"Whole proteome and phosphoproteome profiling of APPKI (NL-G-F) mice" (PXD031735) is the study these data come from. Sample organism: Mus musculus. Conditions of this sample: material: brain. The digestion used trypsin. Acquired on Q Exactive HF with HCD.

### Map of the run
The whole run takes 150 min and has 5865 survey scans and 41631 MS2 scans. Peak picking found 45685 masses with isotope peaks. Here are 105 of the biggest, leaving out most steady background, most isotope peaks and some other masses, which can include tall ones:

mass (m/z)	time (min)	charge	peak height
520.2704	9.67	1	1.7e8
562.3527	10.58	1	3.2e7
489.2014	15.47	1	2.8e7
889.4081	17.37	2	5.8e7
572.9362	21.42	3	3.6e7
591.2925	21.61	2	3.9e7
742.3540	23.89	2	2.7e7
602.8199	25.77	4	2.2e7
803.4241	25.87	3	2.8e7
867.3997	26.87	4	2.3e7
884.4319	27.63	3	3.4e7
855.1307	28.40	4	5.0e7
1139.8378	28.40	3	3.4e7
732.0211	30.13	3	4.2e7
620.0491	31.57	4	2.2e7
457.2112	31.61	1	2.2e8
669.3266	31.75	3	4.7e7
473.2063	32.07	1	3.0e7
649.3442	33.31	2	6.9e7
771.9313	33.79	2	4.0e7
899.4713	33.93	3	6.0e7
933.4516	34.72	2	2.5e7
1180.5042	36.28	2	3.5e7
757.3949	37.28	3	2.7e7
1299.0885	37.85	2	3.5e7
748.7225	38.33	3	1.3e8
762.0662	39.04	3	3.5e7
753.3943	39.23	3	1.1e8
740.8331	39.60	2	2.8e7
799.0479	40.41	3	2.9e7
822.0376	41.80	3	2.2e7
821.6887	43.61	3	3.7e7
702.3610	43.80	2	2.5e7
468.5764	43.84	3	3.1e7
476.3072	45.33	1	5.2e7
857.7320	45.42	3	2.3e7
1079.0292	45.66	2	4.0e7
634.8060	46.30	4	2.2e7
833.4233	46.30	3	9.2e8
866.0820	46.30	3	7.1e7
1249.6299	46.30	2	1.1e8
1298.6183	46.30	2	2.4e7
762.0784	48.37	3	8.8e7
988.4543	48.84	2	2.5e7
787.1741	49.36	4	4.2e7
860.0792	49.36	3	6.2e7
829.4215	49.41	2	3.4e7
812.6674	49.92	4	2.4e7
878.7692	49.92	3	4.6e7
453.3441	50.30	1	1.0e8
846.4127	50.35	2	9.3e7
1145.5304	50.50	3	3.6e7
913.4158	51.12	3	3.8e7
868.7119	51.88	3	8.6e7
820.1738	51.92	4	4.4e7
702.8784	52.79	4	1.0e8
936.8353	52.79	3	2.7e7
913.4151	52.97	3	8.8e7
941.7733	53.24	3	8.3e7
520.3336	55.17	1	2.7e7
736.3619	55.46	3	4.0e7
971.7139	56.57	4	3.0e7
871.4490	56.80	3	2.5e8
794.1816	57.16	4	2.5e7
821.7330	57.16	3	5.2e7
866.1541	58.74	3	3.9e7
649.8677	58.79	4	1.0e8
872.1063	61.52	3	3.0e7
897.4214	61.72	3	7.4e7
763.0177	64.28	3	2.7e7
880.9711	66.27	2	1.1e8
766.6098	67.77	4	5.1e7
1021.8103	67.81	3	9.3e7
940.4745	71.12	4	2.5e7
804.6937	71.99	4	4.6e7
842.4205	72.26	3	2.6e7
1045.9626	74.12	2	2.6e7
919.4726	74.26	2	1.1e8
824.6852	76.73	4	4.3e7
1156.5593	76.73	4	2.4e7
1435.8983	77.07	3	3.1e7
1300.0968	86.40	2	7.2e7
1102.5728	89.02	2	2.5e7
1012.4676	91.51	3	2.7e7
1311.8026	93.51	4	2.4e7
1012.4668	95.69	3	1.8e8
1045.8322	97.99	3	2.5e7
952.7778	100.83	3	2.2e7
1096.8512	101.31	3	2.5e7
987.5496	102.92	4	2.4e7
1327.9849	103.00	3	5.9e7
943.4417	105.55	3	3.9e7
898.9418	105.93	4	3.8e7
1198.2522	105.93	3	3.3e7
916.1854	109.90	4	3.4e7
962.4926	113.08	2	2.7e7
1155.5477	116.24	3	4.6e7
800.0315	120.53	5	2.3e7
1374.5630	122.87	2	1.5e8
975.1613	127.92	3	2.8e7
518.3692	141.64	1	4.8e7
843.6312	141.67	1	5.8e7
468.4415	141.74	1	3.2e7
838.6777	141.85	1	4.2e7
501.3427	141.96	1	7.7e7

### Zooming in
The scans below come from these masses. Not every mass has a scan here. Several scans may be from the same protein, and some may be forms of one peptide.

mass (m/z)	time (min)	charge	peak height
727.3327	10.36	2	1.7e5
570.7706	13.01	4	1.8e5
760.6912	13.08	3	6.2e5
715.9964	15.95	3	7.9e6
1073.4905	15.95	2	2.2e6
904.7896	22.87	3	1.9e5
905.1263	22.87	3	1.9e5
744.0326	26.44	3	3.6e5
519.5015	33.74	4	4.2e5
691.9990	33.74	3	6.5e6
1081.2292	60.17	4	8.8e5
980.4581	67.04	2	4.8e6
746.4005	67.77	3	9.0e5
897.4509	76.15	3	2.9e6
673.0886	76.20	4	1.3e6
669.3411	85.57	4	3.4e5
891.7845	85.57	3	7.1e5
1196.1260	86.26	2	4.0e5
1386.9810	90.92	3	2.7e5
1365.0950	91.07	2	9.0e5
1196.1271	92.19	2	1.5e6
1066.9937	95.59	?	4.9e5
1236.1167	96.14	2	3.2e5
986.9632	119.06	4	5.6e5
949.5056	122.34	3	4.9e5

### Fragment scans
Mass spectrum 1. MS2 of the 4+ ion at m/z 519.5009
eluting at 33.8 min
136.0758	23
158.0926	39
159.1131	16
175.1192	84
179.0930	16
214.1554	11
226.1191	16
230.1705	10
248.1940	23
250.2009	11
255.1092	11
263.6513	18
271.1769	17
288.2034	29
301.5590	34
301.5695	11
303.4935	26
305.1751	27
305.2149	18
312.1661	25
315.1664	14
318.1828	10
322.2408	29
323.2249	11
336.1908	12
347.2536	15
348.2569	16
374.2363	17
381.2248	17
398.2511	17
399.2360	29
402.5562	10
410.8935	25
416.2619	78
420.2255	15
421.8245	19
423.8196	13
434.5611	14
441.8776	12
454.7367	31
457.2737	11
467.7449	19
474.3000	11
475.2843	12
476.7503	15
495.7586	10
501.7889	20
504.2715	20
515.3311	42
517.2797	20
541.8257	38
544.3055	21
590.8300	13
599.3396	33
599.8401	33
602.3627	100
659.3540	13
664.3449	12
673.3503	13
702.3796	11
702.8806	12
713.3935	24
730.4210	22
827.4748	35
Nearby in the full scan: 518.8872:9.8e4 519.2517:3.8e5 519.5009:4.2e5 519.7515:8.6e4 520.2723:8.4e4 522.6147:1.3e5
Proposed peptides:
1. [TMTpro]-S[Phospho]TS[Phospho]HDRVPQSVQIR isolated at M+1 (confidence 0.85)
2. [TMTpro]-ST[Phospho]S[Phospho]HDRVPQSVQIR isolated at M+1 (confidence 0.10)
These differ only in where the modification sits.
From: Rho GTPase-activating protein 21 (Arhgap21, Q6DFV3)
Interpreted peaks under the best match: 158.0926 (y1-NH3) | 175.1192 (y1) | 226.1191 (int PQ) | 271.1769 (y2-NH3) | 288.2034 (y2) | 305.2149 (cleaved tag) | 315.1664 (int QSV) | 398.2511 (y3-H2O) | 399.2360 (y3-NH3) | 416.2619 (y3) | 475.2843 (b2-H3PO4) | 515.3311 (y4) | 541.8257 (y9(2+)) | 590.8300 (y10-NH3(2+)) | 599.3396 (y10(2+)) | 599.8401 (y10(2+) isotope) | 602.3627 (y5) | 659.3540 (y11-NH3(2+)) | 702.3796 (y12-H3PO4(2+)) | 702.8806 (y12-H3PO4(2+) isotope) | 713.3935 (y6-NH3) | 730.4210 (y6) | 827.4748 (y7)

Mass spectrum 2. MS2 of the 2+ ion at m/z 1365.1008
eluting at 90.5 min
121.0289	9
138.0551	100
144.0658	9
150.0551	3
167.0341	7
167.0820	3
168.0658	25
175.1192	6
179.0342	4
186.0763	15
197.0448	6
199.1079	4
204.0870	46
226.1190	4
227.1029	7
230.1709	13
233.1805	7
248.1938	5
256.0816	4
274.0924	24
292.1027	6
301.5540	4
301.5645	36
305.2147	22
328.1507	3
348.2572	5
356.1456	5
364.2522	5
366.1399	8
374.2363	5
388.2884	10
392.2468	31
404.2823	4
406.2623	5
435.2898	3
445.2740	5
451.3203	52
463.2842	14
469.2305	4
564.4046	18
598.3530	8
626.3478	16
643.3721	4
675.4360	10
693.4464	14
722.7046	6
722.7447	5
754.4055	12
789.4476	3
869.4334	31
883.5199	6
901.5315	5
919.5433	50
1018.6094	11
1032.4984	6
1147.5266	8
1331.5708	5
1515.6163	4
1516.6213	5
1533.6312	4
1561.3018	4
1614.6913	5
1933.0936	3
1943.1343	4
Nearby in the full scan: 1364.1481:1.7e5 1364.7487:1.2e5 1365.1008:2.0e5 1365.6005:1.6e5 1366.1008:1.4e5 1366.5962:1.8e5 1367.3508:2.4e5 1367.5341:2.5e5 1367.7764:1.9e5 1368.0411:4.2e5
Proposed peptides:
1. [TMTpro]-SAYQDYDS[Phospho]DS[Phospho]DVPEELK[TMTpro] (confidence 0.99)
From: Syndetin (Vps50, Q8CI71)
Interpreted peaks: 305.2147 (cleaved tag) | 356.1456 (int PEE) | 364.2522 (a1) | 392.2468 (b1) | 435.2898 (a2) | 445.2740 (b2-H2O) | 451.3203 (y1) | 463.2842 (b2) | 469.2305 (int PEEL) | 564.4046 (y2) | 598.3530 (a3) | 626.3478 (b3) | 675.4360 (y3-H2O) | 693.4464 (y3) | 754.4055 (b4) | 869.4334 (b5) | 901.5315 (y5-H2O) | 919.5433 (y5) | 1018.6094 (y6) | 1032.4984 (b6) | 1147.5266 (b7) | 1331.5708 (b9-H3PO4)

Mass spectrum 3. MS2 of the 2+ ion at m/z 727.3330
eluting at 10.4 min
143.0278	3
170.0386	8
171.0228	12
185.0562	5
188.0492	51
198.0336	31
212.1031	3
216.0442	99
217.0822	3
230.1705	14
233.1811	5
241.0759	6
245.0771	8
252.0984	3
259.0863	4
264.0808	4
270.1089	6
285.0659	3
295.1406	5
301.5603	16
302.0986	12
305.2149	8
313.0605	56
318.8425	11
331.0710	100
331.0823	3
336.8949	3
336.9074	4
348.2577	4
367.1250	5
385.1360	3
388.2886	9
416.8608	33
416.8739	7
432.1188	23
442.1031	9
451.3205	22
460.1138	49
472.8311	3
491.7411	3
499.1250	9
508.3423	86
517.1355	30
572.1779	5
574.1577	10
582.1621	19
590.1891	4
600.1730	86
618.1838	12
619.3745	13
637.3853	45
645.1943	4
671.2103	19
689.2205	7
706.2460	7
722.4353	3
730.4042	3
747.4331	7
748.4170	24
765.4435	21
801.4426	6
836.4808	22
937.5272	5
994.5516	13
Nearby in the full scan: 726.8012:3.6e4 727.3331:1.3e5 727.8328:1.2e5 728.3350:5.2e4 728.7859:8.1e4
Proposed peptides:
1. [Acetyl]-SY[Phospho]C[Carbamidomethyl]RQEGK[TMTpro] (confidence 0.45)
2. [Acetyl]-S[Phospho]YC[Carbamidomethyl]RQEGK[TMTpro] (confidence 0.45)
These differ only in where the modification sits.
From: Mitochondrial intermembrane space import and assembly protein 40 (Chchd4, Q8VEA4)
Interpreted peaks under the best match: 216.0442 (immonium Y(ph)) | 305.2149 (cleaved tag) | 451.3205 (y1) | 508.3423 (y2) | 619.3745 (y3-H2O) | 637.3853 (y3) | 747.4331 (y4-H2O) | 748.4170 (y4-NH3) | 765.4435 (y4)

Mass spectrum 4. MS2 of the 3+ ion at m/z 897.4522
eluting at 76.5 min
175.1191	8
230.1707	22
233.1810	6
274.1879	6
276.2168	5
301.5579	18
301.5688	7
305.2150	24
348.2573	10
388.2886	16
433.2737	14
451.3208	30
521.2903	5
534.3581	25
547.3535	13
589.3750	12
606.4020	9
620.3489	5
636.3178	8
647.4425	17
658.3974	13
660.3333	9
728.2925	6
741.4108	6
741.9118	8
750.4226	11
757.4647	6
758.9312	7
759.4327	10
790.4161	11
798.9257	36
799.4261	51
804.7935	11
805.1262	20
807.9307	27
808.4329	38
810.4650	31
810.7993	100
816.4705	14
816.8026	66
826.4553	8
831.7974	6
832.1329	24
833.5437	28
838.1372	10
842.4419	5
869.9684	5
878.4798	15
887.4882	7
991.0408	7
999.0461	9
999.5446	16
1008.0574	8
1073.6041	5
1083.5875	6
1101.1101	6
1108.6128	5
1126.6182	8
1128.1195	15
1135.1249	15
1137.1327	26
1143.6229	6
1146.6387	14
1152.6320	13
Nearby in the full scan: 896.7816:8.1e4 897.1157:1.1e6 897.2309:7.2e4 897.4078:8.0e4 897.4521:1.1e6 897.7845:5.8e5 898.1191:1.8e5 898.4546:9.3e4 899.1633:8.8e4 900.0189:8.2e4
Proposed peptides:
1. [TMTpro]-QRS[Phospho]VSQERLEDS[Phospho]VLM[Oxidation]K[TMTpro] isolated at M+1 (confidence 0.55)
2. [TMTpro]-QRSVS[Phospho]QERLEDS[Phospho]VLM[Oxidation]K[TMTpro] isolated at M+1 (confidence 0.15)
These differ only in where the modification sits.
From: Rho GTPase-activating protein 21 (Arhgap21, Q6DFV3), if the peptide is right
Interpreted peaks under the best match: 305.2150 (cleaved tag) | 433.2737 (b1) | 451.3208 (y1) | 534.3581 (y2-CH4SO) | 589.3750 (b2) | 647.4425 (y3-CH4SO) | 658.3974 (b3-H3PO4) | 750.4226 (b10-H3PO4(2+)) | 757.4647 (b4-H3PO4) | 807.9307 (b11-H3PO4(2+)) | 808.4329 (b11-H3PO4(2+) isotope)

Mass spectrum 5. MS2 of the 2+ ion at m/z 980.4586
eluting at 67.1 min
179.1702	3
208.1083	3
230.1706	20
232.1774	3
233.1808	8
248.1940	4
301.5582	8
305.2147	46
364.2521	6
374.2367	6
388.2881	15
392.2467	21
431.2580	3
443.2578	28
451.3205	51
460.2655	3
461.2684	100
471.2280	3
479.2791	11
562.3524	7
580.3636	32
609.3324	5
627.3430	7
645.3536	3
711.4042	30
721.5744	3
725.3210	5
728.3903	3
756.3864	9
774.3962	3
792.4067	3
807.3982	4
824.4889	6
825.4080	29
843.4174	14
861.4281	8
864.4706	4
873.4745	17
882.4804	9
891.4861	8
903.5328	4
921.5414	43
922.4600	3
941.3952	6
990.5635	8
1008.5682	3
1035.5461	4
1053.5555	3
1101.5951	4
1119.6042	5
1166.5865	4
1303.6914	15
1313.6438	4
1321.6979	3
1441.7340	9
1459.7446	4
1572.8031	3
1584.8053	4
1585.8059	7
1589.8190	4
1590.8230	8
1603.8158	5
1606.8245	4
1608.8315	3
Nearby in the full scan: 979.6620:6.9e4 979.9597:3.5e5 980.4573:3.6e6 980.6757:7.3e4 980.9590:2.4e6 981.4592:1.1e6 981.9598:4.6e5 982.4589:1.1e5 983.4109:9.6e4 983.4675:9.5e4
Proposed peptides:
1. [TMTpro]-SS[Phospho]PSES[Phospho]PLMEK[TMTpro] (confidence 0.90)
2. [TMTpro]-SSPS[Phospho]ES[Phospho]PLMEK[TMTpro] (confidence 0.10)
These differ only in where the modification sits.
From: Sodium-dependent phosphate transporter 1 (Slc20a1, Q61609)
Interpreted peaks under the best match: 305.2147 (cleaved tag) | 364.2521 (a1) | 392.2467 (b1) | 451.3205 (y1) | 471.2280 (int PLME) | 562.3524 (y2-H2O) | 580.3636 (y2) | 645.3536 (b4-H3PO4) | 711.4042 (y3) | 725.3210 (b4-H2O) | 774.3962 (b5-H3PO4) | 824.4889 (y4) | 903.5328 (y5-H2O) | 921.5414 (y5) | 941.3952 (b6-H3PO4) | 990.5635 (y6-H3PO4) | 1119.6042 (y7-H3PO4) | 1303.6914 (y9-H3PO4)

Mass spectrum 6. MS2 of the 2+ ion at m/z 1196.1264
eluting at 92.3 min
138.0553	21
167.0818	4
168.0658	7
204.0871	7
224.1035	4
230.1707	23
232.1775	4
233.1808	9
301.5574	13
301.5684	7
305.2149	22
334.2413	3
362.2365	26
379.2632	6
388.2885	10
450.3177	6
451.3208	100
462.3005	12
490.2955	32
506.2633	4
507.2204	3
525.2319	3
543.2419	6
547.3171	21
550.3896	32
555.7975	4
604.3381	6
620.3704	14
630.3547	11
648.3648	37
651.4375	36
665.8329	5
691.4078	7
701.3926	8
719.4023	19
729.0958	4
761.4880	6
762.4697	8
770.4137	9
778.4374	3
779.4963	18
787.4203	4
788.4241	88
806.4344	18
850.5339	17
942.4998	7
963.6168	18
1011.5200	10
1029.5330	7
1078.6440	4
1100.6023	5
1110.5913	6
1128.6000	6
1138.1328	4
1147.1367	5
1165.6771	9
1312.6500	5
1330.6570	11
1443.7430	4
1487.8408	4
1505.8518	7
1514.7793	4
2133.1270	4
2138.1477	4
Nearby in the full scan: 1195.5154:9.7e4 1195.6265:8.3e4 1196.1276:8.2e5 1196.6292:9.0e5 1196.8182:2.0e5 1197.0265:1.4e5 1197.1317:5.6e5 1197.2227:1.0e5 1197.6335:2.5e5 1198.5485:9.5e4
Proposed peptides:
1. [TMTpro]-GQGTAS[Phospho]PGSVSDLAQTVK[TMTpro] (confidence 0.80)
2. [TMTpro]-GQGTASPGS[Phospho]VSDLAQTVK[TMTpro] (confidence 0.20)
These differ only in where the modification sits.
From: Adenylate cyclase type 9 (Adcy9, P51830)
Interpreted peaks under the best match: 305.2149 (cleaved tag) | 334.2413 (a1) | 362.2365 (b1) | 451.3208 (y1) | 462.3005 (a2) | 490.2955 (b2) | 543.2419 (int PGSVSD) | 547.3171 (b3) | 550.3896 (y2) | 620.3704 (a4) | 630.3547 (b4-H2O) | 648.3648 (b4) | 651.4375 (y3) | 691.4078 (a5) | 701.3926 (b5-H2O) | 719.4023 (b5) | 761.4880 (y4-H2O) | 762.4697 (y4-NH3) | 779.4963 (y4) | 788.4241 (b6-H3PO4) | 850.5339 (y5) | 942.4998 (b8-H3PO4) | 963.6168 (y6) | 1029.5330 (b9-H3PO4) | 1078.6440 (y7) | 1128.6000 (b10-H3PO4) | 1147.1367 (prec-H3PO4(2+)) | 1165.6771 (y8) | 1330.6570 (b12-H3PO4) | 1443.7430 (b13-H3PO4) | 1487.8408 (y12-H2O) | 1505.8518 (y12) | 1514.7793 (b14-H3PO4)

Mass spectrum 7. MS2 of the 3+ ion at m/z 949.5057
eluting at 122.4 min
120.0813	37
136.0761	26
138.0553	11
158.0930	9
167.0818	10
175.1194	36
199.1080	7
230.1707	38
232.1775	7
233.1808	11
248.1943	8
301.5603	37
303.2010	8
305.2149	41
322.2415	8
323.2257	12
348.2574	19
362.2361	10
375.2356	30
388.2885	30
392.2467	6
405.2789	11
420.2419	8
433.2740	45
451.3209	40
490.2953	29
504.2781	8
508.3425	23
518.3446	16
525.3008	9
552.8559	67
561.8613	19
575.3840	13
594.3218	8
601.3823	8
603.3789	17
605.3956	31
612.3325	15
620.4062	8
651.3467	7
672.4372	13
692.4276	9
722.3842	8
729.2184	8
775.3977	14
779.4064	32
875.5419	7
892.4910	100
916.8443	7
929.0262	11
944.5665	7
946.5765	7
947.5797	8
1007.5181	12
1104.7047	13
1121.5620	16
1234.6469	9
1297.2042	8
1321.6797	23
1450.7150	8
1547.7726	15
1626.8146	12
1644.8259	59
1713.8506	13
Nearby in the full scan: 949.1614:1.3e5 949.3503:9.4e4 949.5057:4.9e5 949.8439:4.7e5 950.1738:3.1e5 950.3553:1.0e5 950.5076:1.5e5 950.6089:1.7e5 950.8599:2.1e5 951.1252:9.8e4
Proposed peptides:
1. [TMTpro]-QGLK[TMTpro]S[Phospho]PPESLNDLGAFESLR (confidence 0.99)
From: Syndetin (Vps50, Q8CI71)
Interpreted peaks: 120.0813 (immonium F) | 158.0930 (y1-NH3) | 175.1194 (y1) | 305.2149 (cleaved tag) | 375.2356 (y3) | 405.2789 (a1) | 433.2740 (b1) | 490.2953 (b2) | 504.2781 (y4) | 518.3446 (b4(2+)) | 552.8559 (b5-H3PO4(2+)) | 575.3840 (a3) | 601.3823 (b6-H3PO4(2+)) | 603.3789 (b3) | 651.3467 (y5) | 722.3842 (y6) | 779.4064 (y7) | 892.4910 (y8) | 916.8443 (prec-H3PO4(3+)) | 929.0262 (b12-H3PO4(2+)) | 1007.5181 (y9) | 1104.7047 (b5-H3PO4) | 1121.5620 (y10) | 1234.6469 (y11) | 1321.6797 (y12) | 1450.7150 (y13) | 1547.7726 (y14) | 1626.8146 (y15-H2O) | 1644.8259 (y15) | 1713.8506 (y16-H3PO4)

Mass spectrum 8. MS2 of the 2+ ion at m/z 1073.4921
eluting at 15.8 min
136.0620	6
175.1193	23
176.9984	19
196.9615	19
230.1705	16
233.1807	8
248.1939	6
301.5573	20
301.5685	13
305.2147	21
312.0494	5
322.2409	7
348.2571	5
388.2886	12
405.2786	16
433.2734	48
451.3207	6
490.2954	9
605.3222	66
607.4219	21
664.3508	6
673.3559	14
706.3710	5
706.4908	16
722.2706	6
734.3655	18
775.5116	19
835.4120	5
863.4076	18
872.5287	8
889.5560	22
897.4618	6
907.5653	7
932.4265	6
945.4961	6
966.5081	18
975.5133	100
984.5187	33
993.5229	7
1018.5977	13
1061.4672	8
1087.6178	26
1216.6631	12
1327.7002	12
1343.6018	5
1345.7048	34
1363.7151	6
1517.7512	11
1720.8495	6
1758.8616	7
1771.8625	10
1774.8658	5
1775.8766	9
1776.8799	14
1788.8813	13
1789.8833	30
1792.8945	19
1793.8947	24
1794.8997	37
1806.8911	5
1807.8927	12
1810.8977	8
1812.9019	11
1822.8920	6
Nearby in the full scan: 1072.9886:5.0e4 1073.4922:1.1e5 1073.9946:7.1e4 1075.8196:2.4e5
Proposed peptides:
1. [TMTpro]-QGDEES[Phospho]ENS[Phospho]VK[TMTpro]R (confidence 0.99)
From: Adenylate cyclase type 9 (Adcy9, P51830)
Interpreted peaks: 175.1193 (y1) | 305.2147 (cleaved tag) | 405.2786 (a1) | 433.2734 (b1) | 490.2954 (b2) | 605.3222 (b3) | 607.4219 (y2) | 706.3710 (a4) | 706.4908 (y3) | 734.3655 (b4) | 775.5116 (y4-H3PO4) | 835.4120 (a5) | 863.4076 (b5) | 889.5560 (y5-H3PO4) | 932.4265 (b6-H3PO4) | 1018.5977 (y6-H3PO4) | 1061.4672 (b7-H3PO4)

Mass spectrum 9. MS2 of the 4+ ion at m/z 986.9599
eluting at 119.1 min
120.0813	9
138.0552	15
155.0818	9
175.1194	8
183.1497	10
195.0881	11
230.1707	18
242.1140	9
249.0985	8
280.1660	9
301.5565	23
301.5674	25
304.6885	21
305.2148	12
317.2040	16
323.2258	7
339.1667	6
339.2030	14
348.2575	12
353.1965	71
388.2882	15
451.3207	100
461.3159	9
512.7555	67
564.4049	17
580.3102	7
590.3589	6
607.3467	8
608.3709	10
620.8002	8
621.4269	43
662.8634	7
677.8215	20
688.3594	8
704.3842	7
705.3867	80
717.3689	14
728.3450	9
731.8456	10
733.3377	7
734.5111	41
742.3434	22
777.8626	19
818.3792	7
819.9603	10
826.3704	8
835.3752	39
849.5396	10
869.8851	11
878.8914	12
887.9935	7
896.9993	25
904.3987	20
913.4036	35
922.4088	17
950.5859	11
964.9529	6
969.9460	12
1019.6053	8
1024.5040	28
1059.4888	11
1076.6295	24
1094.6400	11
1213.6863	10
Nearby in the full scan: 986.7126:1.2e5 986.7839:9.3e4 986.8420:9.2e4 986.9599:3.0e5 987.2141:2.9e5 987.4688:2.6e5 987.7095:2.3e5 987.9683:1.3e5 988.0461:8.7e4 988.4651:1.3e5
Proposed peptides:
1. [TMTpro]-REDGFDFS[Phospho]NEADSSIPGSPIQHGS[Phospho]TDLGIK[TMTpro] (confidence 0.90)
2. [TMTpro]-REDGFDFS[Phospho]NEADSSIPGS[Phospho]PIQHGSTDLGIK[TMTpro] (confidence 0.05)
These differ only in where the modification sits.
From: Isoform 2 of Hyccin 2 (Hycc2, Q8C729-2)
Interpreted peaks under the best match: 120.0813 (immonium F) | 155.0818 (int PG) | 195.0881 (int HG) | 242.1140 (int PGS) | 305.2148 (cleaved tag) | 339.1667 (int PGSP) | 339.2030 (int PIQ) | 353.1965 (b3(2+)) | 451.3207 (y1) | 461.3159 (b1) | 512.7555 (b6(2+)) | 564.4049 (y2) | 580.3102 (int PGSPIQ) | 590.3589 (b2) | 607.3467 (y9-H3PO4(2+)) | 620.8002 (b8-H3PO4(2+)) | 621.4269 (y3) | 677.8215 (b9-H3PO4(2+)) | 688.3594 (b3-NH3) | 705.3867 (b3) | 734.5111 (y4) | 742.3434 (b10-H3PO4(2+)) | 777.8626 (b11-H3PO4(2+)) | 819.9603 (y13-H3PO4(2+)) | 835.3752 (b12-H3PO4(2+)) | 849.5396 (y5) | 878.8914 (b13-H3PO4(2+)) | 896.9993 (y15-H3PO4(2+)) | 922.4088 (b14-H3PO4(2+)) | 950.5859 (y6) | 1019.6053 (y7-H3PO4) | 1024.5040 (b6) | 1076.6295 (y8-H3PO4) | 1213.6863 (y9-H3PO4)

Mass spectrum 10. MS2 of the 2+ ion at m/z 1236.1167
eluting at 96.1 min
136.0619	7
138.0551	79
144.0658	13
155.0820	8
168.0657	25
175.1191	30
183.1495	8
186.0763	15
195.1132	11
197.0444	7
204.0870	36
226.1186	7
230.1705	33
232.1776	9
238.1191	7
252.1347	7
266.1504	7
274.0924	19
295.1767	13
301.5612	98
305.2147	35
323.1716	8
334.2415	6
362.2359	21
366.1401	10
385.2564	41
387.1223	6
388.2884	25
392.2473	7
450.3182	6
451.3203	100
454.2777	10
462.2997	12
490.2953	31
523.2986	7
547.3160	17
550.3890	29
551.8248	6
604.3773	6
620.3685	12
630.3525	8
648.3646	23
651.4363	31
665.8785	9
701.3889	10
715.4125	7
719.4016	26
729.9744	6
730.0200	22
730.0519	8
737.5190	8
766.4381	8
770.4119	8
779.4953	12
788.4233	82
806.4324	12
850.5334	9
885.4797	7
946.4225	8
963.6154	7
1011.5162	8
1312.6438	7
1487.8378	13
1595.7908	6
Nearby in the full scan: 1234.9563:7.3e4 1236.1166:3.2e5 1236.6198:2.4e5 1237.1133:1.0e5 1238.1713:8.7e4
Proposed peptides:
1. [TMTpro]-GQGTAS[Phospho]PGS[Phospho]VSDLAQTVK[TMTpro] (confidence 0.45)
2. [TMTpro]-GQGTAS[Phospho]PGSVS[Phospho]DLAQTVK[TMTpro] (confidence 0.35)
3. [TMTpro]-GQGTASPGS[Phospho]VS[Phospho]DLAQTVK[TMTpro] (confidence 0.10)
These differ only in where the modification sits.
From: Adenylate cyclase type 9 (Adcy9, P51830)
Interpreted peaks under the best match: 305.2147 (cleaved tag) | 334.2415 (a1) | 362.2359 (b1) | 451.3203 (y1) | 462.2997 (a2) | 490.2953 (b2) | 547.3160 (b3) | 550.3890 (y2) | 620.3685 (a4) | 630.3525 (b4-H2O) | 648.3646 (b4) | 651.4363 (y3) | 701.3889 (b5-H2O) | 719.4016 (b5) | 779.4953 (y4) | 788.4233 (b6-H3PO4) | 850.5334 (y5) | 885.4797 (b7-H3PO4) | 963.6154 (y6) | 1487.8378 (y12-H3PO4)

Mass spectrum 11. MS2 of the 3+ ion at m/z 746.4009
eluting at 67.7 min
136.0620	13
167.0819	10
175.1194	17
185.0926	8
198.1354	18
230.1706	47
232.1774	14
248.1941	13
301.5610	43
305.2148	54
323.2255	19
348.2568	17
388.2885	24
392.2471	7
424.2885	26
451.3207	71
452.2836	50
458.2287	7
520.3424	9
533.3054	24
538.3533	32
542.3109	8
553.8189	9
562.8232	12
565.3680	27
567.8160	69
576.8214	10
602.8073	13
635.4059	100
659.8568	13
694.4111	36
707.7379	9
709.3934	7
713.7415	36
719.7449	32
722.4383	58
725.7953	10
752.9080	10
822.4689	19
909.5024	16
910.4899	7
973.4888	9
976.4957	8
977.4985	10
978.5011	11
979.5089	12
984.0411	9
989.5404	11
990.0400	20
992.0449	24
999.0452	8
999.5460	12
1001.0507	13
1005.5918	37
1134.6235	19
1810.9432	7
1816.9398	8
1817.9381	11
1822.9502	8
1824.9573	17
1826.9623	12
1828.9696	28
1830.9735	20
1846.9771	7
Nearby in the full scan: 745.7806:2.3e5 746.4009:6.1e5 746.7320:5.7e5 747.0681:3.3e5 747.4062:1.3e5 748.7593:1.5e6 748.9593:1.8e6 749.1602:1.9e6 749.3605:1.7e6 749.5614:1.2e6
Proposed peptides:
1. [TMTpro]-FLEQSRS[Phospho]PSVSPSK[TMTpro] (confidence 0.99)
From: Syndetin (Vps50, Q8CI71)
Interpreted peaks: 167.0819 (int PS-H2O) | 185.0926 (int PS) | 305.2148 (cleaved tag) | 424.2885 (a1) | 451.3207 (y1) | 452.2836 (b1) | 458.2287 (int LEQS) | 520.3424 (y2-H2O) | 533.3054 (b6(2+)) | 538.3533 (y2) | 565.3680 (b2) | 567.8160 (b7-H3PO4(2+)) | 635.4059 (y3) | 659.8568 (b9-H3PO4(2+)) | 694.4111 (b3) | 709.3934 (b10-H3PO4(2+)) | 713.7415 (prec-H3PO4(3+)) | 722.4383 (y4) | 752.9080 (b11-H3PO4(2+)) | 822.4689 (b4) | 909.5024 (b5) | 1005.5918 (y7) | 1134.6235 (b7-H3PO4)

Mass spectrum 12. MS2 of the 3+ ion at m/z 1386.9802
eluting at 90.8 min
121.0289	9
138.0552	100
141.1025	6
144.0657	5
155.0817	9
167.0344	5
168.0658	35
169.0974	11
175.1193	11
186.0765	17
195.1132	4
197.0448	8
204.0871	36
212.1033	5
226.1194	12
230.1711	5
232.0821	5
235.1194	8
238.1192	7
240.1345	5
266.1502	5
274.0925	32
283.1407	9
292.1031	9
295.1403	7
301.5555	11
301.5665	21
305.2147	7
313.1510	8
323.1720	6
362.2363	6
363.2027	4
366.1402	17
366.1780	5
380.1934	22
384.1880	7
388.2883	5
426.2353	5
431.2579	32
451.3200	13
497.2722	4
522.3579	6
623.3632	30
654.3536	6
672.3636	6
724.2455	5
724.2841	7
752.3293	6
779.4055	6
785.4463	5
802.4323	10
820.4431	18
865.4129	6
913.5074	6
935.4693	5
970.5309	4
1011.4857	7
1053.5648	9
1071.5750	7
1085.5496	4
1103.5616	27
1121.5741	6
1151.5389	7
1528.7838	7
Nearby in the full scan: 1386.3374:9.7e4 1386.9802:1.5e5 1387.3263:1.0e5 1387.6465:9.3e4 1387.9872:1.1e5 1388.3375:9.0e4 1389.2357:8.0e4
Proposed peptides:
1. [TMTpro]-GS[Phospho]PGSIQGTPC[Carbamidomethyl]PGTQLGPQPAASPSQLPADQS[Phospho]PHTLR isolated at M+2 (confidence 0.90)
From: Rho GTPase-activating protein 44 (Arhgap44, Q5SSM3)
Interpreted peaks: 175.1193 (y1) | 240.1345 (int PAA) | 283.1407 (int GPQ) | 295.1403 (int PSQ-H2O) | 305.2147 (cleaved tag) | 313.1510 (int PSQ) | 323.1720 (int PQP) | 362.2363 (b1) | 380.1934 (int GPQP) | 384.1880 (int QGTP) | 426.2353 (int PSQL) | 431.2579 (b2-H3PO4) | 497.2722 (int PGTQL) | 623.3632 (y5) | 672.3636 (b5-H3PO4) | 752.3293 (b5-H2O) | 785.4463 (b6-H3PO4) | 820.4431 (y7-H3PO4) | 865.4129 (b6-H2O) | 913.5074 (b7-H3PO4) | 935.4693 (y8-H3PO4) | 970.5309 (b8-H3PO4) | 1011.4857 (b7) | 1071.5750 (b9-H3PO4) | 1103.5616 (y10-H3PO4) | 1151.5389 (b9-H2O) | 1528.7838 (y14-H3PO4)

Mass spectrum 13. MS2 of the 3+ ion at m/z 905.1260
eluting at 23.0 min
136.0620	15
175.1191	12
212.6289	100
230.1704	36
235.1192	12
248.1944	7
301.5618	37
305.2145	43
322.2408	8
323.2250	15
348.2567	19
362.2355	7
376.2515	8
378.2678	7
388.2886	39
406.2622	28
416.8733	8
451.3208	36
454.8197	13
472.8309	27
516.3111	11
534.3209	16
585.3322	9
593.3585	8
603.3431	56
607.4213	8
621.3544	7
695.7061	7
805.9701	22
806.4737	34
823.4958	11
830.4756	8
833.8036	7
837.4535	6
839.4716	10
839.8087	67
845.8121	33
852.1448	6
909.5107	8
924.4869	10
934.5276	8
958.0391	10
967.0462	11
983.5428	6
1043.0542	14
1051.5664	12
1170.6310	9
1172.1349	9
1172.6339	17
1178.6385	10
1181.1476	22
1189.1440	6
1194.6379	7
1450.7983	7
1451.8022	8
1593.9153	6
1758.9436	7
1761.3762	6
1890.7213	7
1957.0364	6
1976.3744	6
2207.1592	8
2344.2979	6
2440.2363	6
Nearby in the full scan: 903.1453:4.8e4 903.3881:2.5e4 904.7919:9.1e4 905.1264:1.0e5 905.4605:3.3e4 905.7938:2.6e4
Proposed peptides:
1. [TMTpro]-TQS[Phospho]PHS[Phospho]PK[TMTpro]EESERK[TMTpro] isolated at M+1 (confidence 0.98)
From: Rho GTPase-activating protein 21 (Arhgap21, Q6DFV3)
Interpreted peaks: 305.2145 (cleaved tag) | 378.2678 (a1) | 406.2622 (b1) | 451.3208 (y1) | 516.3111 (b2-H2O) | 534.3209 (b2) | 603.3431 (b3-H3PO4) | 607.4213 (y2) | 805.9701 (y8(2+)) | 806.4737 (y4-NH3) | 823.4958 (y4) | 837.4535 (b5-H3PO4) | 934.5276 (y5-H2O) | 1593.9153 (y8-NH3)

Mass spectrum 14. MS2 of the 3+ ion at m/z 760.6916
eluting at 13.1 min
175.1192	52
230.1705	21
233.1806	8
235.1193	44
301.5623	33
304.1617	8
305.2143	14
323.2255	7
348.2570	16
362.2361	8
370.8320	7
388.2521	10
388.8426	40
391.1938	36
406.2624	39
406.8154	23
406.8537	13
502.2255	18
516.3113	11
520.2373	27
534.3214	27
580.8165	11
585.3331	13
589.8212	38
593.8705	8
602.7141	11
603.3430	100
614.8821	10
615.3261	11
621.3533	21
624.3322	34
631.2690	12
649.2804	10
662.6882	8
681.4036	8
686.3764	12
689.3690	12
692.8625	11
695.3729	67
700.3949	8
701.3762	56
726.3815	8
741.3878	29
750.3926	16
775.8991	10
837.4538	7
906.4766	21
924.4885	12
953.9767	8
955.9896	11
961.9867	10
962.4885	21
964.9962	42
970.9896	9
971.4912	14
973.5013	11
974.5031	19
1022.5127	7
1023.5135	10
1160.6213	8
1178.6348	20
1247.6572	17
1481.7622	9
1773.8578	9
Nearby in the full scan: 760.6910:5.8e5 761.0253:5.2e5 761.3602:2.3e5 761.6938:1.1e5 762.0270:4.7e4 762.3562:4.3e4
Proposed peptides:
1. [TMTpro]-TQS[Phospho]PHS[Phospho]PK[TMTpro]EESER (confidence 0.99)
From: Rho GTPase-activating protein 21 (Arhgap21, Q6DFV3)
Interpreted peaks: 175.1192 (y1) | 235.1193 (int PH) | 304.1617 (y2) | 305.2143 (cleaved tag) | 391.1938 (y3) | 406.2624 (b1) | 502.2255 (y4-H2O) | 516.3113 (b2-H2O) | 520.2373 (y4) | 534.3214 (b2) | 580.8165 (y7-H2O(2+)) | 589.8212 (y7(2+)) | 603.3430 (b3-H3PO4) | 624.3322 (y8-H3PO4(2+)) | 631.2690 (y5-H2O) | 649.2804 (y5) | 692.8625 (y9-H3PO4(2+)) | 700.3949 (b4-H3PO4) | 741.3878 (y10-H3PO4(2+)) | 837.4538 (b5-H3PO4) | 1160.6213 (y7-H2O) | 1178.6348 (y7) | 1247.6572 (y8-H3PO4) | 1481.7622 (y10-H3PO4)

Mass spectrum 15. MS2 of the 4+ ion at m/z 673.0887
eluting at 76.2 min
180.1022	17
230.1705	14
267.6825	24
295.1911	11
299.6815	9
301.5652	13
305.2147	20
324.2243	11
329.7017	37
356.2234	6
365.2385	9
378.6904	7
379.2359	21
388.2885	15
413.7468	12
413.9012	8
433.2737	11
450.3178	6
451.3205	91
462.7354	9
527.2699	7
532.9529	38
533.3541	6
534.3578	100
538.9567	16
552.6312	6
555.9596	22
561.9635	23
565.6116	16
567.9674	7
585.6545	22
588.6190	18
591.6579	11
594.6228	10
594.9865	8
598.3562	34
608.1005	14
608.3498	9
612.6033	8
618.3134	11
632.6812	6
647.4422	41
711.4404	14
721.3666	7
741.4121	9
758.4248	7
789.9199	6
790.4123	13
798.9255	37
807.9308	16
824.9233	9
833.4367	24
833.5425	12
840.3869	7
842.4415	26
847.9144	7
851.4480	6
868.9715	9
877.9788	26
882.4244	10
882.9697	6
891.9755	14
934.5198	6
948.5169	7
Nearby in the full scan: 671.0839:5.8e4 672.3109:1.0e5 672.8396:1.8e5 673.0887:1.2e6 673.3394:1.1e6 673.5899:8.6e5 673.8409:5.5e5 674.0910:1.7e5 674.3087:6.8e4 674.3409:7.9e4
Proposed peptides:
1. [TMTpro]-QRS[Phospho]VS[Phospho]QERLEDSVLM[Oxidation]K[TMTpro] (confidence 0.90)
2. [TMTpro]-QRS[Phospho]VSQERLEDS[Phospho]VLM[Oxidation]K[TMTpro] (confidence 0.05)
These differ only in where the modification sits.
From: Rho GTPase-activating protein 21 (Arhgap21, Q6DFV3)
Interpreted peaks under the best match: 267.6825 (y2-CH4SO(2+)) | 295.1911 (b2(2+)) | 299.6815 (y2(2+)) | 305.2147 (cleaved tag) | 324.2243 (y3-CH4SO(2+)) | 329.7017 (b3-H3PO4(2+)) | 356.2234 (y3(2+)) | 378.6904 (b3(2+)) | 379.2359 (b4-H3PO4(2+)) | 433.2737 (b1) | 451.3205 (y1) | 462.7354 (b5-H3PO4(2+)) | 534.3578 (y2-CH4SO) | 598.3562 (y2) | 647.4422 (y3-CH4SO) | 711.4404 (y3) | 833.5425 (y5-CH4SO) | 847.9144 (b11-H3PO4(2+)) | 868.9715 (y12-H3PO4(2+))

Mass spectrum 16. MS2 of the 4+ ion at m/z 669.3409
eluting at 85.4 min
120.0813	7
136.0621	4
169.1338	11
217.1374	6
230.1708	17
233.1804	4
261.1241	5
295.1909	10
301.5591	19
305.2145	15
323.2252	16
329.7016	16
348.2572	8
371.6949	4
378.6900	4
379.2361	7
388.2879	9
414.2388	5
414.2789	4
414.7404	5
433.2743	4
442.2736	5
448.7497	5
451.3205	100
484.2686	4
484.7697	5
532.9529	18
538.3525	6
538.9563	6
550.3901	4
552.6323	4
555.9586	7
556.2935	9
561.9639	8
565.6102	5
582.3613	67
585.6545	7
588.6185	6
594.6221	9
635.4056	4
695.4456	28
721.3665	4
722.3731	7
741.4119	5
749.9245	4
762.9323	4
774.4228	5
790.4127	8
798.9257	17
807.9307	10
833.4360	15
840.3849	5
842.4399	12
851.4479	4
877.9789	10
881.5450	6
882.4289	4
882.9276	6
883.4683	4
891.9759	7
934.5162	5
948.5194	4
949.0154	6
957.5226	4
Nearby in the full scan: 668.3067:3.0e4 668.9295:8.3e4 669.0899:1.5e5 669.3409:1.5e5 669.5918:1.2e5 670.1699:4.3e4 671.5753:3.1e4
Proposed peptides:
1. [TMTpro]-QRS[Phospho]VSQERLEDS[Phospho]VLMK[TMTpro] isolated at M+1 (confidence 0.60)
2. [TMTpro]-QRS[Phospho]VS[Phospho]QERLEDSVLMK[TMTpro] isolated at M+1 (confidence 0.35)
These differ only in where the modification sits.
From: Rho GTPase-activating protein 21 (Arhgap21, Q6DFV3)
Interpreted peaks under the best match: 295.1909 (b2(2+)) | 305.2145 (cleaved tag) | 329.7016 (b3-H3PO4(2+)) | 378.6900 (b3(2+)) | 379.2361 (b4-H3PO4(2+)) | 433.2743 (b1) | 451.3205 (y1) | 582.3613 (y2) | 695.4456 (y3) | 807.9307 (b11-H3PO4(2+))

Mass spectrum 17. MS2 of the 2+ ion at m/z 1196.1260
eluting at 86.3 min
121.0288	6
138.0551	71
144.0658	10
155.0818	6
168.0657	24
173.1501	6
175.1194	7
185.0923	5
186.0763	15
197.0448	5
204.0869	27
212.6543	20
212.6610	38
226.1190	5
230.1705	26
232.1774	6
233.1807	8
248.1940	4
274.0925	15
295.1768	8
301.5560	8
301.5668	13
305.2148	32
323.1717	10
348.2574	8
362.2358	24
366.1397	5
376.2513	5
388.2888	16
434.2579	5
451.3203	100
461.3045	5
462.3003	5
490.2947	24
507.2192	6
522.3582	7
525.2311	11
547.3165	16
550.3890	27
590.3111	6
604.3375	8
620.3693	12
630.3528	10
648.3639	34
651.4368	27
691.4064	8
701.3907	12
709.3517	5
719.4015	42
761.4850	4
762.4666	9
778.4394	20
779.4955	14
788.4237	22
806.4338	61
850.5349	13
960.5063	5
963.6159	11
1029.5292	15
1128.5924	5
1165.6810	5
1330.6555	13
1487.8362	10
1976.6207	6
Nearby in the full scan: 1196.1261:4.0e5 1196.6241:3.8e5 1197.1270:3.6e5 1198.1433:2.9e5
Proposed peptides:
1. [TMTpro]-GQGTASPGS[Phospho]VSDLAQTVK[TMTpro] (confidence 0.95)
From: Adenylate cyclase type 9 (Adcy9, P51830)
Interpreted peaks: 155.0818 (int PG) | 185.0923 (int SP) | 305.2148 (cleaved tag) | 362.2358 (b1) | 451.3203 (y1) | 462.3003 (a2) | 490.2947 (b2) | 547.3165 (b3) | 550.3890 (y2) | 620.3693 (a4) | 630.3528 (b4-H2O) | 648.3639 (b4) | 651.4368 (y3) | 691.4064 (a5) | 701.3907 (b5-H2O) | 719.4015 (b5) | 761.4850 (y4-H2O) | 762.4666 (y4-NH3) | 778.4394 (a6) | 779.4955 (y4) | 788.4237 (b6-H2O) | 806.4338 (b6) | 850.5349 (y5) | 960.5063 (b8) | 963.6159 (y6) | 1029.5292 (b9-H3PO4) | 1128.5924 (b10-H3PO4) | 1165.6810 (y8) | 1330.6555 (b12-H3PO4) | 1487.8362 (y12-H3PO4)

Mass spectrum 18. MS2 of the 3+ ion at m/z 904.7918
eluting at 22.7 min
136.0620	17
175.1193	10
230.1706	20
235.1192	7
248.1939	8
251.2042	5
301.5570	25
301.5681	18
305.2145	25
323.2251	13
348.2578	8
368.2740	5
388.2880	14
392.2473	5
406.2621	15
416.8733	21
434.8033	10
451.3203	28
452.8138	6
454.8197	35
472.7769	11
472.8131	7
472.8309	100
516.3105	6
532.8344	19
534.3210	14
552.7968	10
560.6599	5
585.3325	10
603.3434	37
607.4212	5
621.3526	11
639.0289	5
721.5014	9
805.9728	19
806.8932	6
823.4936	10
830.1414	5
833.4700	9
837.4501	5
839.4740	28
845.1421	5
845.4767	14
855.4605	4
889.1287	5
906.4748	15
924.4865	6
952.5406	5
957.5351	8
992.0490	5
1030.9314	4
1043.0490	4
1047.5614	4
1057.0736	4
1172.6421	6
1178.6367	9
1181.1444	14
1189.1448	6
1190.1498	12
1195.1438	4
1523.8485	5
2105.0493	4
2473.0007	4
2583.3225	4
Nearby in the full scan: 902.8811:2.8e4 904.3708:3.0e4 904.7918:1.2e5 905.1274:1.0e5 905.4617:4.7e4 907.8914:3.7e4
Against scan 14, this peptide measures about 432.30 Da heavier. Recurring here: scan 14's b1 and b2. Moved by the same mass, divided by the ion's charge: scan 14's y1 to 607.4212 (y2 here), y3 to 823.4936 (y4 here), y4 to 952.5406 (y5 here), y7(2+) to 805.9728 (y8(2+) here).
Proposed peptides:
1. [TMTpro]-TQS[Phospho]PHS[Phospho]PK[TMTpro]EESERK[TMTpro] (confidence 0.99)
From: Rho GTPase-activating protein 21 (Arhgap21, Q6DFV3)
Interpreted peaks: 305.2145 (cleaved tag) | 406.2621 (b1) | 451.3203 (y1) | 516.3105 (b2-H2O) | 534.3210 (b2) | 603.3434 (b3-H3PO4) | 607.4212 (y2) | 805.9728 (y8(2+)) | 823.4936 (y4) | 837.4501 (b5-H3PO4) | 952.5406 (y5) | 957.5351 (y11-H3PO4(2+))

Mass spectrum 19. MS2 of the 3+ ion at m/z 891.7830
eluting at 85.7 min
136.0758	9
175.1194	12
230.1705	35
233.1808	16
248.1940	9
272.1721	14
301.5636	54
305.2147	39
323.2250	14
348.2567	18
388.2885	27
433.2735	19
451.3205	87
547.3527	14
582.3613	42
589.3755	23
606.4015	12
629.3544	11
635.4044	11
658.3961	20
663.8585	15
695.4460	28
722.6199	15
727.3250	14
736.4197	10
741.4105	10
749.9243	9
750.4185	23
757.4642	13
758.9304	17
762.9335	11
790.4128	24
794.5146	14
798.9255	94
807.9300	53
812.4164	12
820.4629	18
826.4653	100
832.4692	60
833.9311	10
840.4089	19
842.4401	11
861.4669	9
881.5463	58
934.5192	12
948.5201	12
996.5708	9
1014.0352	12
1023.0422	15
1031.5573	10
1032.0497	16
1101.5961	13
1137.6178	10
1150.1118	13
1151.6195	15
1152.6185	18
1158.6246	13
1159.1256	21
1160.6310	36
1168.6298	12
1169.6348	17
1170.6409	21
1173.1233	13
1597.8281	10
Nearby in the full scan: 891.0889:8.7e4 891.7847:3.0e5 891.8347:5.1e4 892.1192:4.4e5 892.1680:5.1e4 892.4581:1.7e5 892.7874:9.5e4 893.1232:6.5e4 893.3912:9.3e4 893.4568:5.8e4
Compared with scan 15, the neutral mass is about 16.00 Da lighter. Shared peaks include scan 15's b1 and y1. Moved by the same mass: that scan's y2 to 582.3613, y3 to 695.4460.
Proposed peptides:
1. [TMTpro]-QRS[Phospho]VSQERLEDS[Phospho]VLMK[TMTpro] (confidence 0.80)
2. [TMTpro]-QRSVS[Phospho]QERLEDS[Phospho]VLMK[TMTpro] (confidence 0.15)
These differ only in where the modification sits.
From: Rho GTPase-activating protein 21 (Arhgap21, Q6DFV3)
Interpreted peaks under the best match: 305.2147 (cleaved tag) | 433.2735 (b1) | 451.3205 (y1) | 582.3613 (y2) | 589.3755 (b2) | 629.3544 (b8-H3PO4(2+)) | 658.3961 (b3-H3PO4) | 695.4460 (y3) | 750.4185 (b10-H3PO4(2+)) | 757.4642 (b4-H3PO4) | 794.5146 (y4) | 807.9300 (b11-H3PO4(2+)) | 1101.5961 (b7-H3PO4)

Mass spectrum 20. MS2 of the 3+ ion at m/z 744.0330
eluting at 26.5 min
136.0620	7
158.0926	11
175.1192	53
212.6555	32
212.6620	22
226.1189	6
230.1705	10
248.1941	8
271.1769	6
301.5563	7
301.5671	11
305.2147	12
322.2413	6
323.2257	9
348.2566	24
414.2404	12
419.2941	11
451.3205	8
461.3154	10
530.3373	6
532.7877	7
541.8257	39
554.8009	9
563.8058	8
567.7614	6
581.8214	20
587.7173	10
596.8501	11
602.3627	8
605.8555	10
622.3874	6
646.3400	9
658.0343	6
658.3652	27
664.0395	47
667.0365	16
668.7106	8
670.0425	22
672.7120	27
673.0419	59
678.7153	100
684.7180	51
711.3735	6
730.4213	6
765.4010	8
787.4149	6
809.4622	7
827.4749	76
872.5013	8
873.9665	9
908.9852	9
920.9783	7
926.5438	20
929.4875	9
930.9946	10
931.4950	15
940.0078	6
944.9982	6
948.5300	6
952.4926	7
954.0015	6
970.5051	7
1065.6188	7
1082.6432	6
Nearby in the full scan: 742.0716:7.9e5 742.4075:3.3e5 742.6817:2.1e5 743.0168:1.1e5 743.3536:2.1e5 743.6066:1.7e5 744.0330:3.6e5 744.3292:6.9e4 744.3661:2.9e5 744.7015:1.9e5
Proposed peptides:
1. [TMTpro]-RS[Phospho]TS[Phospho]HDRVPQSVQIR (confidence 0.45)
2. [TMTpro]-RS[Phospho]T[Phospho]SHDRVPQSVQIR (confidence 0.40)
3. [TMTpro]-RST[Phospho]S[Phospho]HDRVPQSVQIR (confidence 0.10)
These differ only in where the modification sits.
From: Rho GTPase-activating protein 21 (Arhgap21, Q6DFV3)
Interpreted peaks under the best match: 158.0926 (y1-NH3) | 175.1192 (y1) | 271.1769 (y2-NH3) | 305.2147 (cleaved tag) | 414.2404 (y7(2+)) | 461.3154 (b1) | 530.3373 (b2-H3PO4) | 541.8257 (y9(2+)) | 602.3627 (y5) | 711.3735 (prec-H3PO4(3+)) | 730.4213 (y6) | 809.4622 (y7-H2O) | 827.4749 (y7) | 926.5438 (y8) | 1065.6188 (y9-NH3) | 1082.6432 (y9)

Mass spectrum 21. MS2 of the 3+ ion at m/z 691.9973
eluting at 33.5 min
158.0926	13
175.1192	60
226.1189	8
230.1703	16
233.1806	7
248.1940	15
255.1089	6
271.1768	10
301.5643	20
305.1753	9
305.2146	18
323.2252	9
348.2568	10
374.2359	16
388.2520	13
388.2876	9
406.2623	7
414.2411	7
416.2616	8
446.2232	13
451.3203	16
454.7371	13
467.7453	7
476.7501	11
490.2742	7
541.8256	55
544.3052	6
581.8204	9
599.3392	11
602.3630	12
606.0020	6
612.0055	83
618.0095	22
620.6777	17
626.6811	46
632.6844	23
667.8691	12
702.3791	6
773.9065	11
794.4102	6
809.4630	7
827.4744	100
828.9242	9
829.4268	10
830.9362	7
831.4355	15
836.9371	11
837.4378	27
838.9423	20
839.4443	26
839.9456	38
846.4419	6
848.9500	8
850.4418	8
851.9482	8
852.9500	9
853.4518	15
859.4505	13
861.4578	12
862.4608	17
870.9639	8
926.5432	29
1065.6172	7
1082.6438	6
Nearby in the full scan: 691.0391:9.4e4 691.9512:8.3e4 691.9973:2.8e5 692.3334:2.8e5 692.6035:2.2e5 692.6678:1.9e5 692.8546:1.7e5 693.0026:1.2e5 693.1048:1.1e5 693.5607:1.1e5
Proposed peptides:
1. [TMTpro]-S[Phospho]TS[Phospho]HDRVPQSVQIR (confidence 0.70)
2. [TMTpro]-S[Phospho]T[Phospho]SHDRVPQSVQIR (confidence 0.15)
3. [TMTpro]-ST[Phospho]S[Phospho]HDRVPQSVQIR (confidence 0.10)
These differ only in where the modification sits.
From: Rho GTPase-activating protein 21 (Arhgap21, Q6DFV3)
Interpreted peaks under the best match: 158.0926 (y1-NH3) | 175.1192 (y1) | 271.1768 (y2-NH3) | 305.2146 (cleaved tag) | 414.2411 (y7(2+)) | 416.2616 (y3) | 541.8256 (y9(2+)) | 599.3392 (y10(2+)) | 602.3630 (y5) | 667.8691 (y11(2+)) | 702.3791 (y12-H3PO4(2+)) | 809.4630 (y7-H2O) | 827.4744 (y7) | 926.5432 (y8) | 1065.6172 (y9-NH3) | 1082.6438 (y9)

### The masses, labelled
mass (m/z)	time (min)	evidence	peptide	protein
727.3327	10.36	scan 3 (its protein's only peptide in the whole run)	[Acetyl]-SY[Phospho]C[Carbamidomethyl]RQEGK[TMTpro] (site uncertain)	Chchd4 (rests on one peptide)
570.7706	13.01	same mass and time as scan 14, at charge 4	[TMTpro]-TQS[Phospho]PHS[Phospho]PK[TMTpro]EESER	Arhgap21
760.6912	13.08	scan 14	[TMTpro]-TQS[Phospho]PHS[Phospho]PK[TMTpro]EESER	Arhgap21
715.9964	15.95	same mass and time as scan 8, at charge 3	[TMTpro]-QGDEES[Phospho]ENS[Phospho]VK[TMTpro]R	Adcy9
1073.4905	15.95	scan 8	[TMTpro]-QGDEES[Phospho]ENS[Phospho]VK[TMTpro]R	Adcy9
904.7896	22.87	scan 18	[TMTpro]-TQS[Phospho]PHS[Phospho]PK[TMTpro]EESERK[TMTpro]	Arhgap21
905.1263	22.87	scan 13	[TMTpro]-TQS[Phospho]PHS[Phospho]PK[TMTpro]EESERK[TMTpro] isolated at M+1	Arhgap21
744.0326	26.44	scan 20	[TMTpro]-RS[Phospho]TS[Phospho]HDRVPQSVQIR (site uncertain)	Arhgap21
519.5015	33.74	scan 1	[TMTpro]-S[Phospho]TS[Phospho]HDRVPQSVQIR isolated at M+1 (site uncertain)	Arhgap21
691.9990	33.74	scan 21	[TMTpro]-S[Phospho]TS[Phospho]HDRVPQSVQIR (site uncertain)	Arhgap21
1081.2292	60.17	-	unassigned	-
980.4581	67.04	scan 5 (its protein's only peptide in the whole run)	[TMTpro]-SS[Phospho]PSES[Phospho]PLMEK[TMTpro] (site uncertain)	Slc20a1 (rests on one peptide)
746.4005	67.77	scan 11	[TMTpro]-FLEQSRS[Phospho]PSVSPSK[TMTpro]	Vps50
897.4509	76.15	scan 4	[TMTpro]-QRS[Phospho]VSQERLEDS[Phospho]VLM[Oxidation]K[TMTpro] isolated at M+1 (uncertain)	Arhgap21, if the peptide is right
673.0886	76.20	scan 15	[TMTpro]-QRS[Phospho]VS[Phospho]QERLEDSVLM[Oxidation]K[TMTpro] (site uncertain)	Arhgap21
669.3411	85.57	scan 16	[TMTpro]-QRS[Phospho]VSQERLEDS[Phospho]VLMK[TMTpro] isolated at M+1 (site uncertain)	Arhgap21
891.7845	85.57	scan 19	[TMTpro]-QRS[Phospho]VSQERLEDS[Phospho]VLMK[TMTpro] (site uncertain)	Arhgap21
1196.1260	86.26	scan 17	[TMTpro]-GQGTASPGS[Phospho]VSDLAQTVK[TMTpro]	Adcy9
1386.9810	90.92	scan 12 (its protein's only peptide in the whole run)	[TMTpro]-GS[Phospho]PGSIQGTPC[Carbamidomethyl]PGTQLGPQPAASPSQLPADQS[Phospho]PHTLR isolated at M+2	Arhgap44 (rests on one peptide)
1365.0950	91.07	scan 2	[TMTpro]-SAYQDYDS[Phospho]DS[Phospho]DVPEELK[TMTpro]	Vps50
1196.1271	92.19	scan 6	[TMTpro]-GQGTAS[Phospho]PGSVSDLAQTVK[TMTpro] (site uncertain)	Adcy9
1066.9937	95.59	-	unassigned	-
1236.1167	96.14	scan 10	[TMTpro]-GQGTAS[Phospho]PGS[Phospho]VSDLAQTVK[TMTpro] (site uncertain)	Adcy9
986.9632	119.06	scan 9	[TMTpro]-REDGFDFS[Phospho]NEADSSIPGSPIQHGS[Phospho]TDLGIK[TMTpro] (site uncertain)	Hycc2
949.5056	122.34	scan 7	[TMTpro]-QGLK[TMTpro]S[Phospho]PPESLNDLGAFESLR	Vps50

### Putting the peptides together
- Scans 1, 13, 14, 15, 16, 18, 19, 20 and 21: 5 peptides of Rho GTPase-activating protein 21 (Arhgap21, Q6DFV3). These scans cover residues 435-465 and 1088-1101 of its 1945 residues. Scan 4 may belong here too.
- Scans 2, 7 and 11: 3 peptides of Syndetin (Vps50, Q8CI71). These scans cover residues 11-30, 488-501 and 552-568 of its 964 residues.
- Scans 6, 8, 10 and 17: 2 peptides of Adenylate cyclase type 9 (Adcy9, P51830). These scans cover residues 349-360 and 605-622 of its 1353 residues.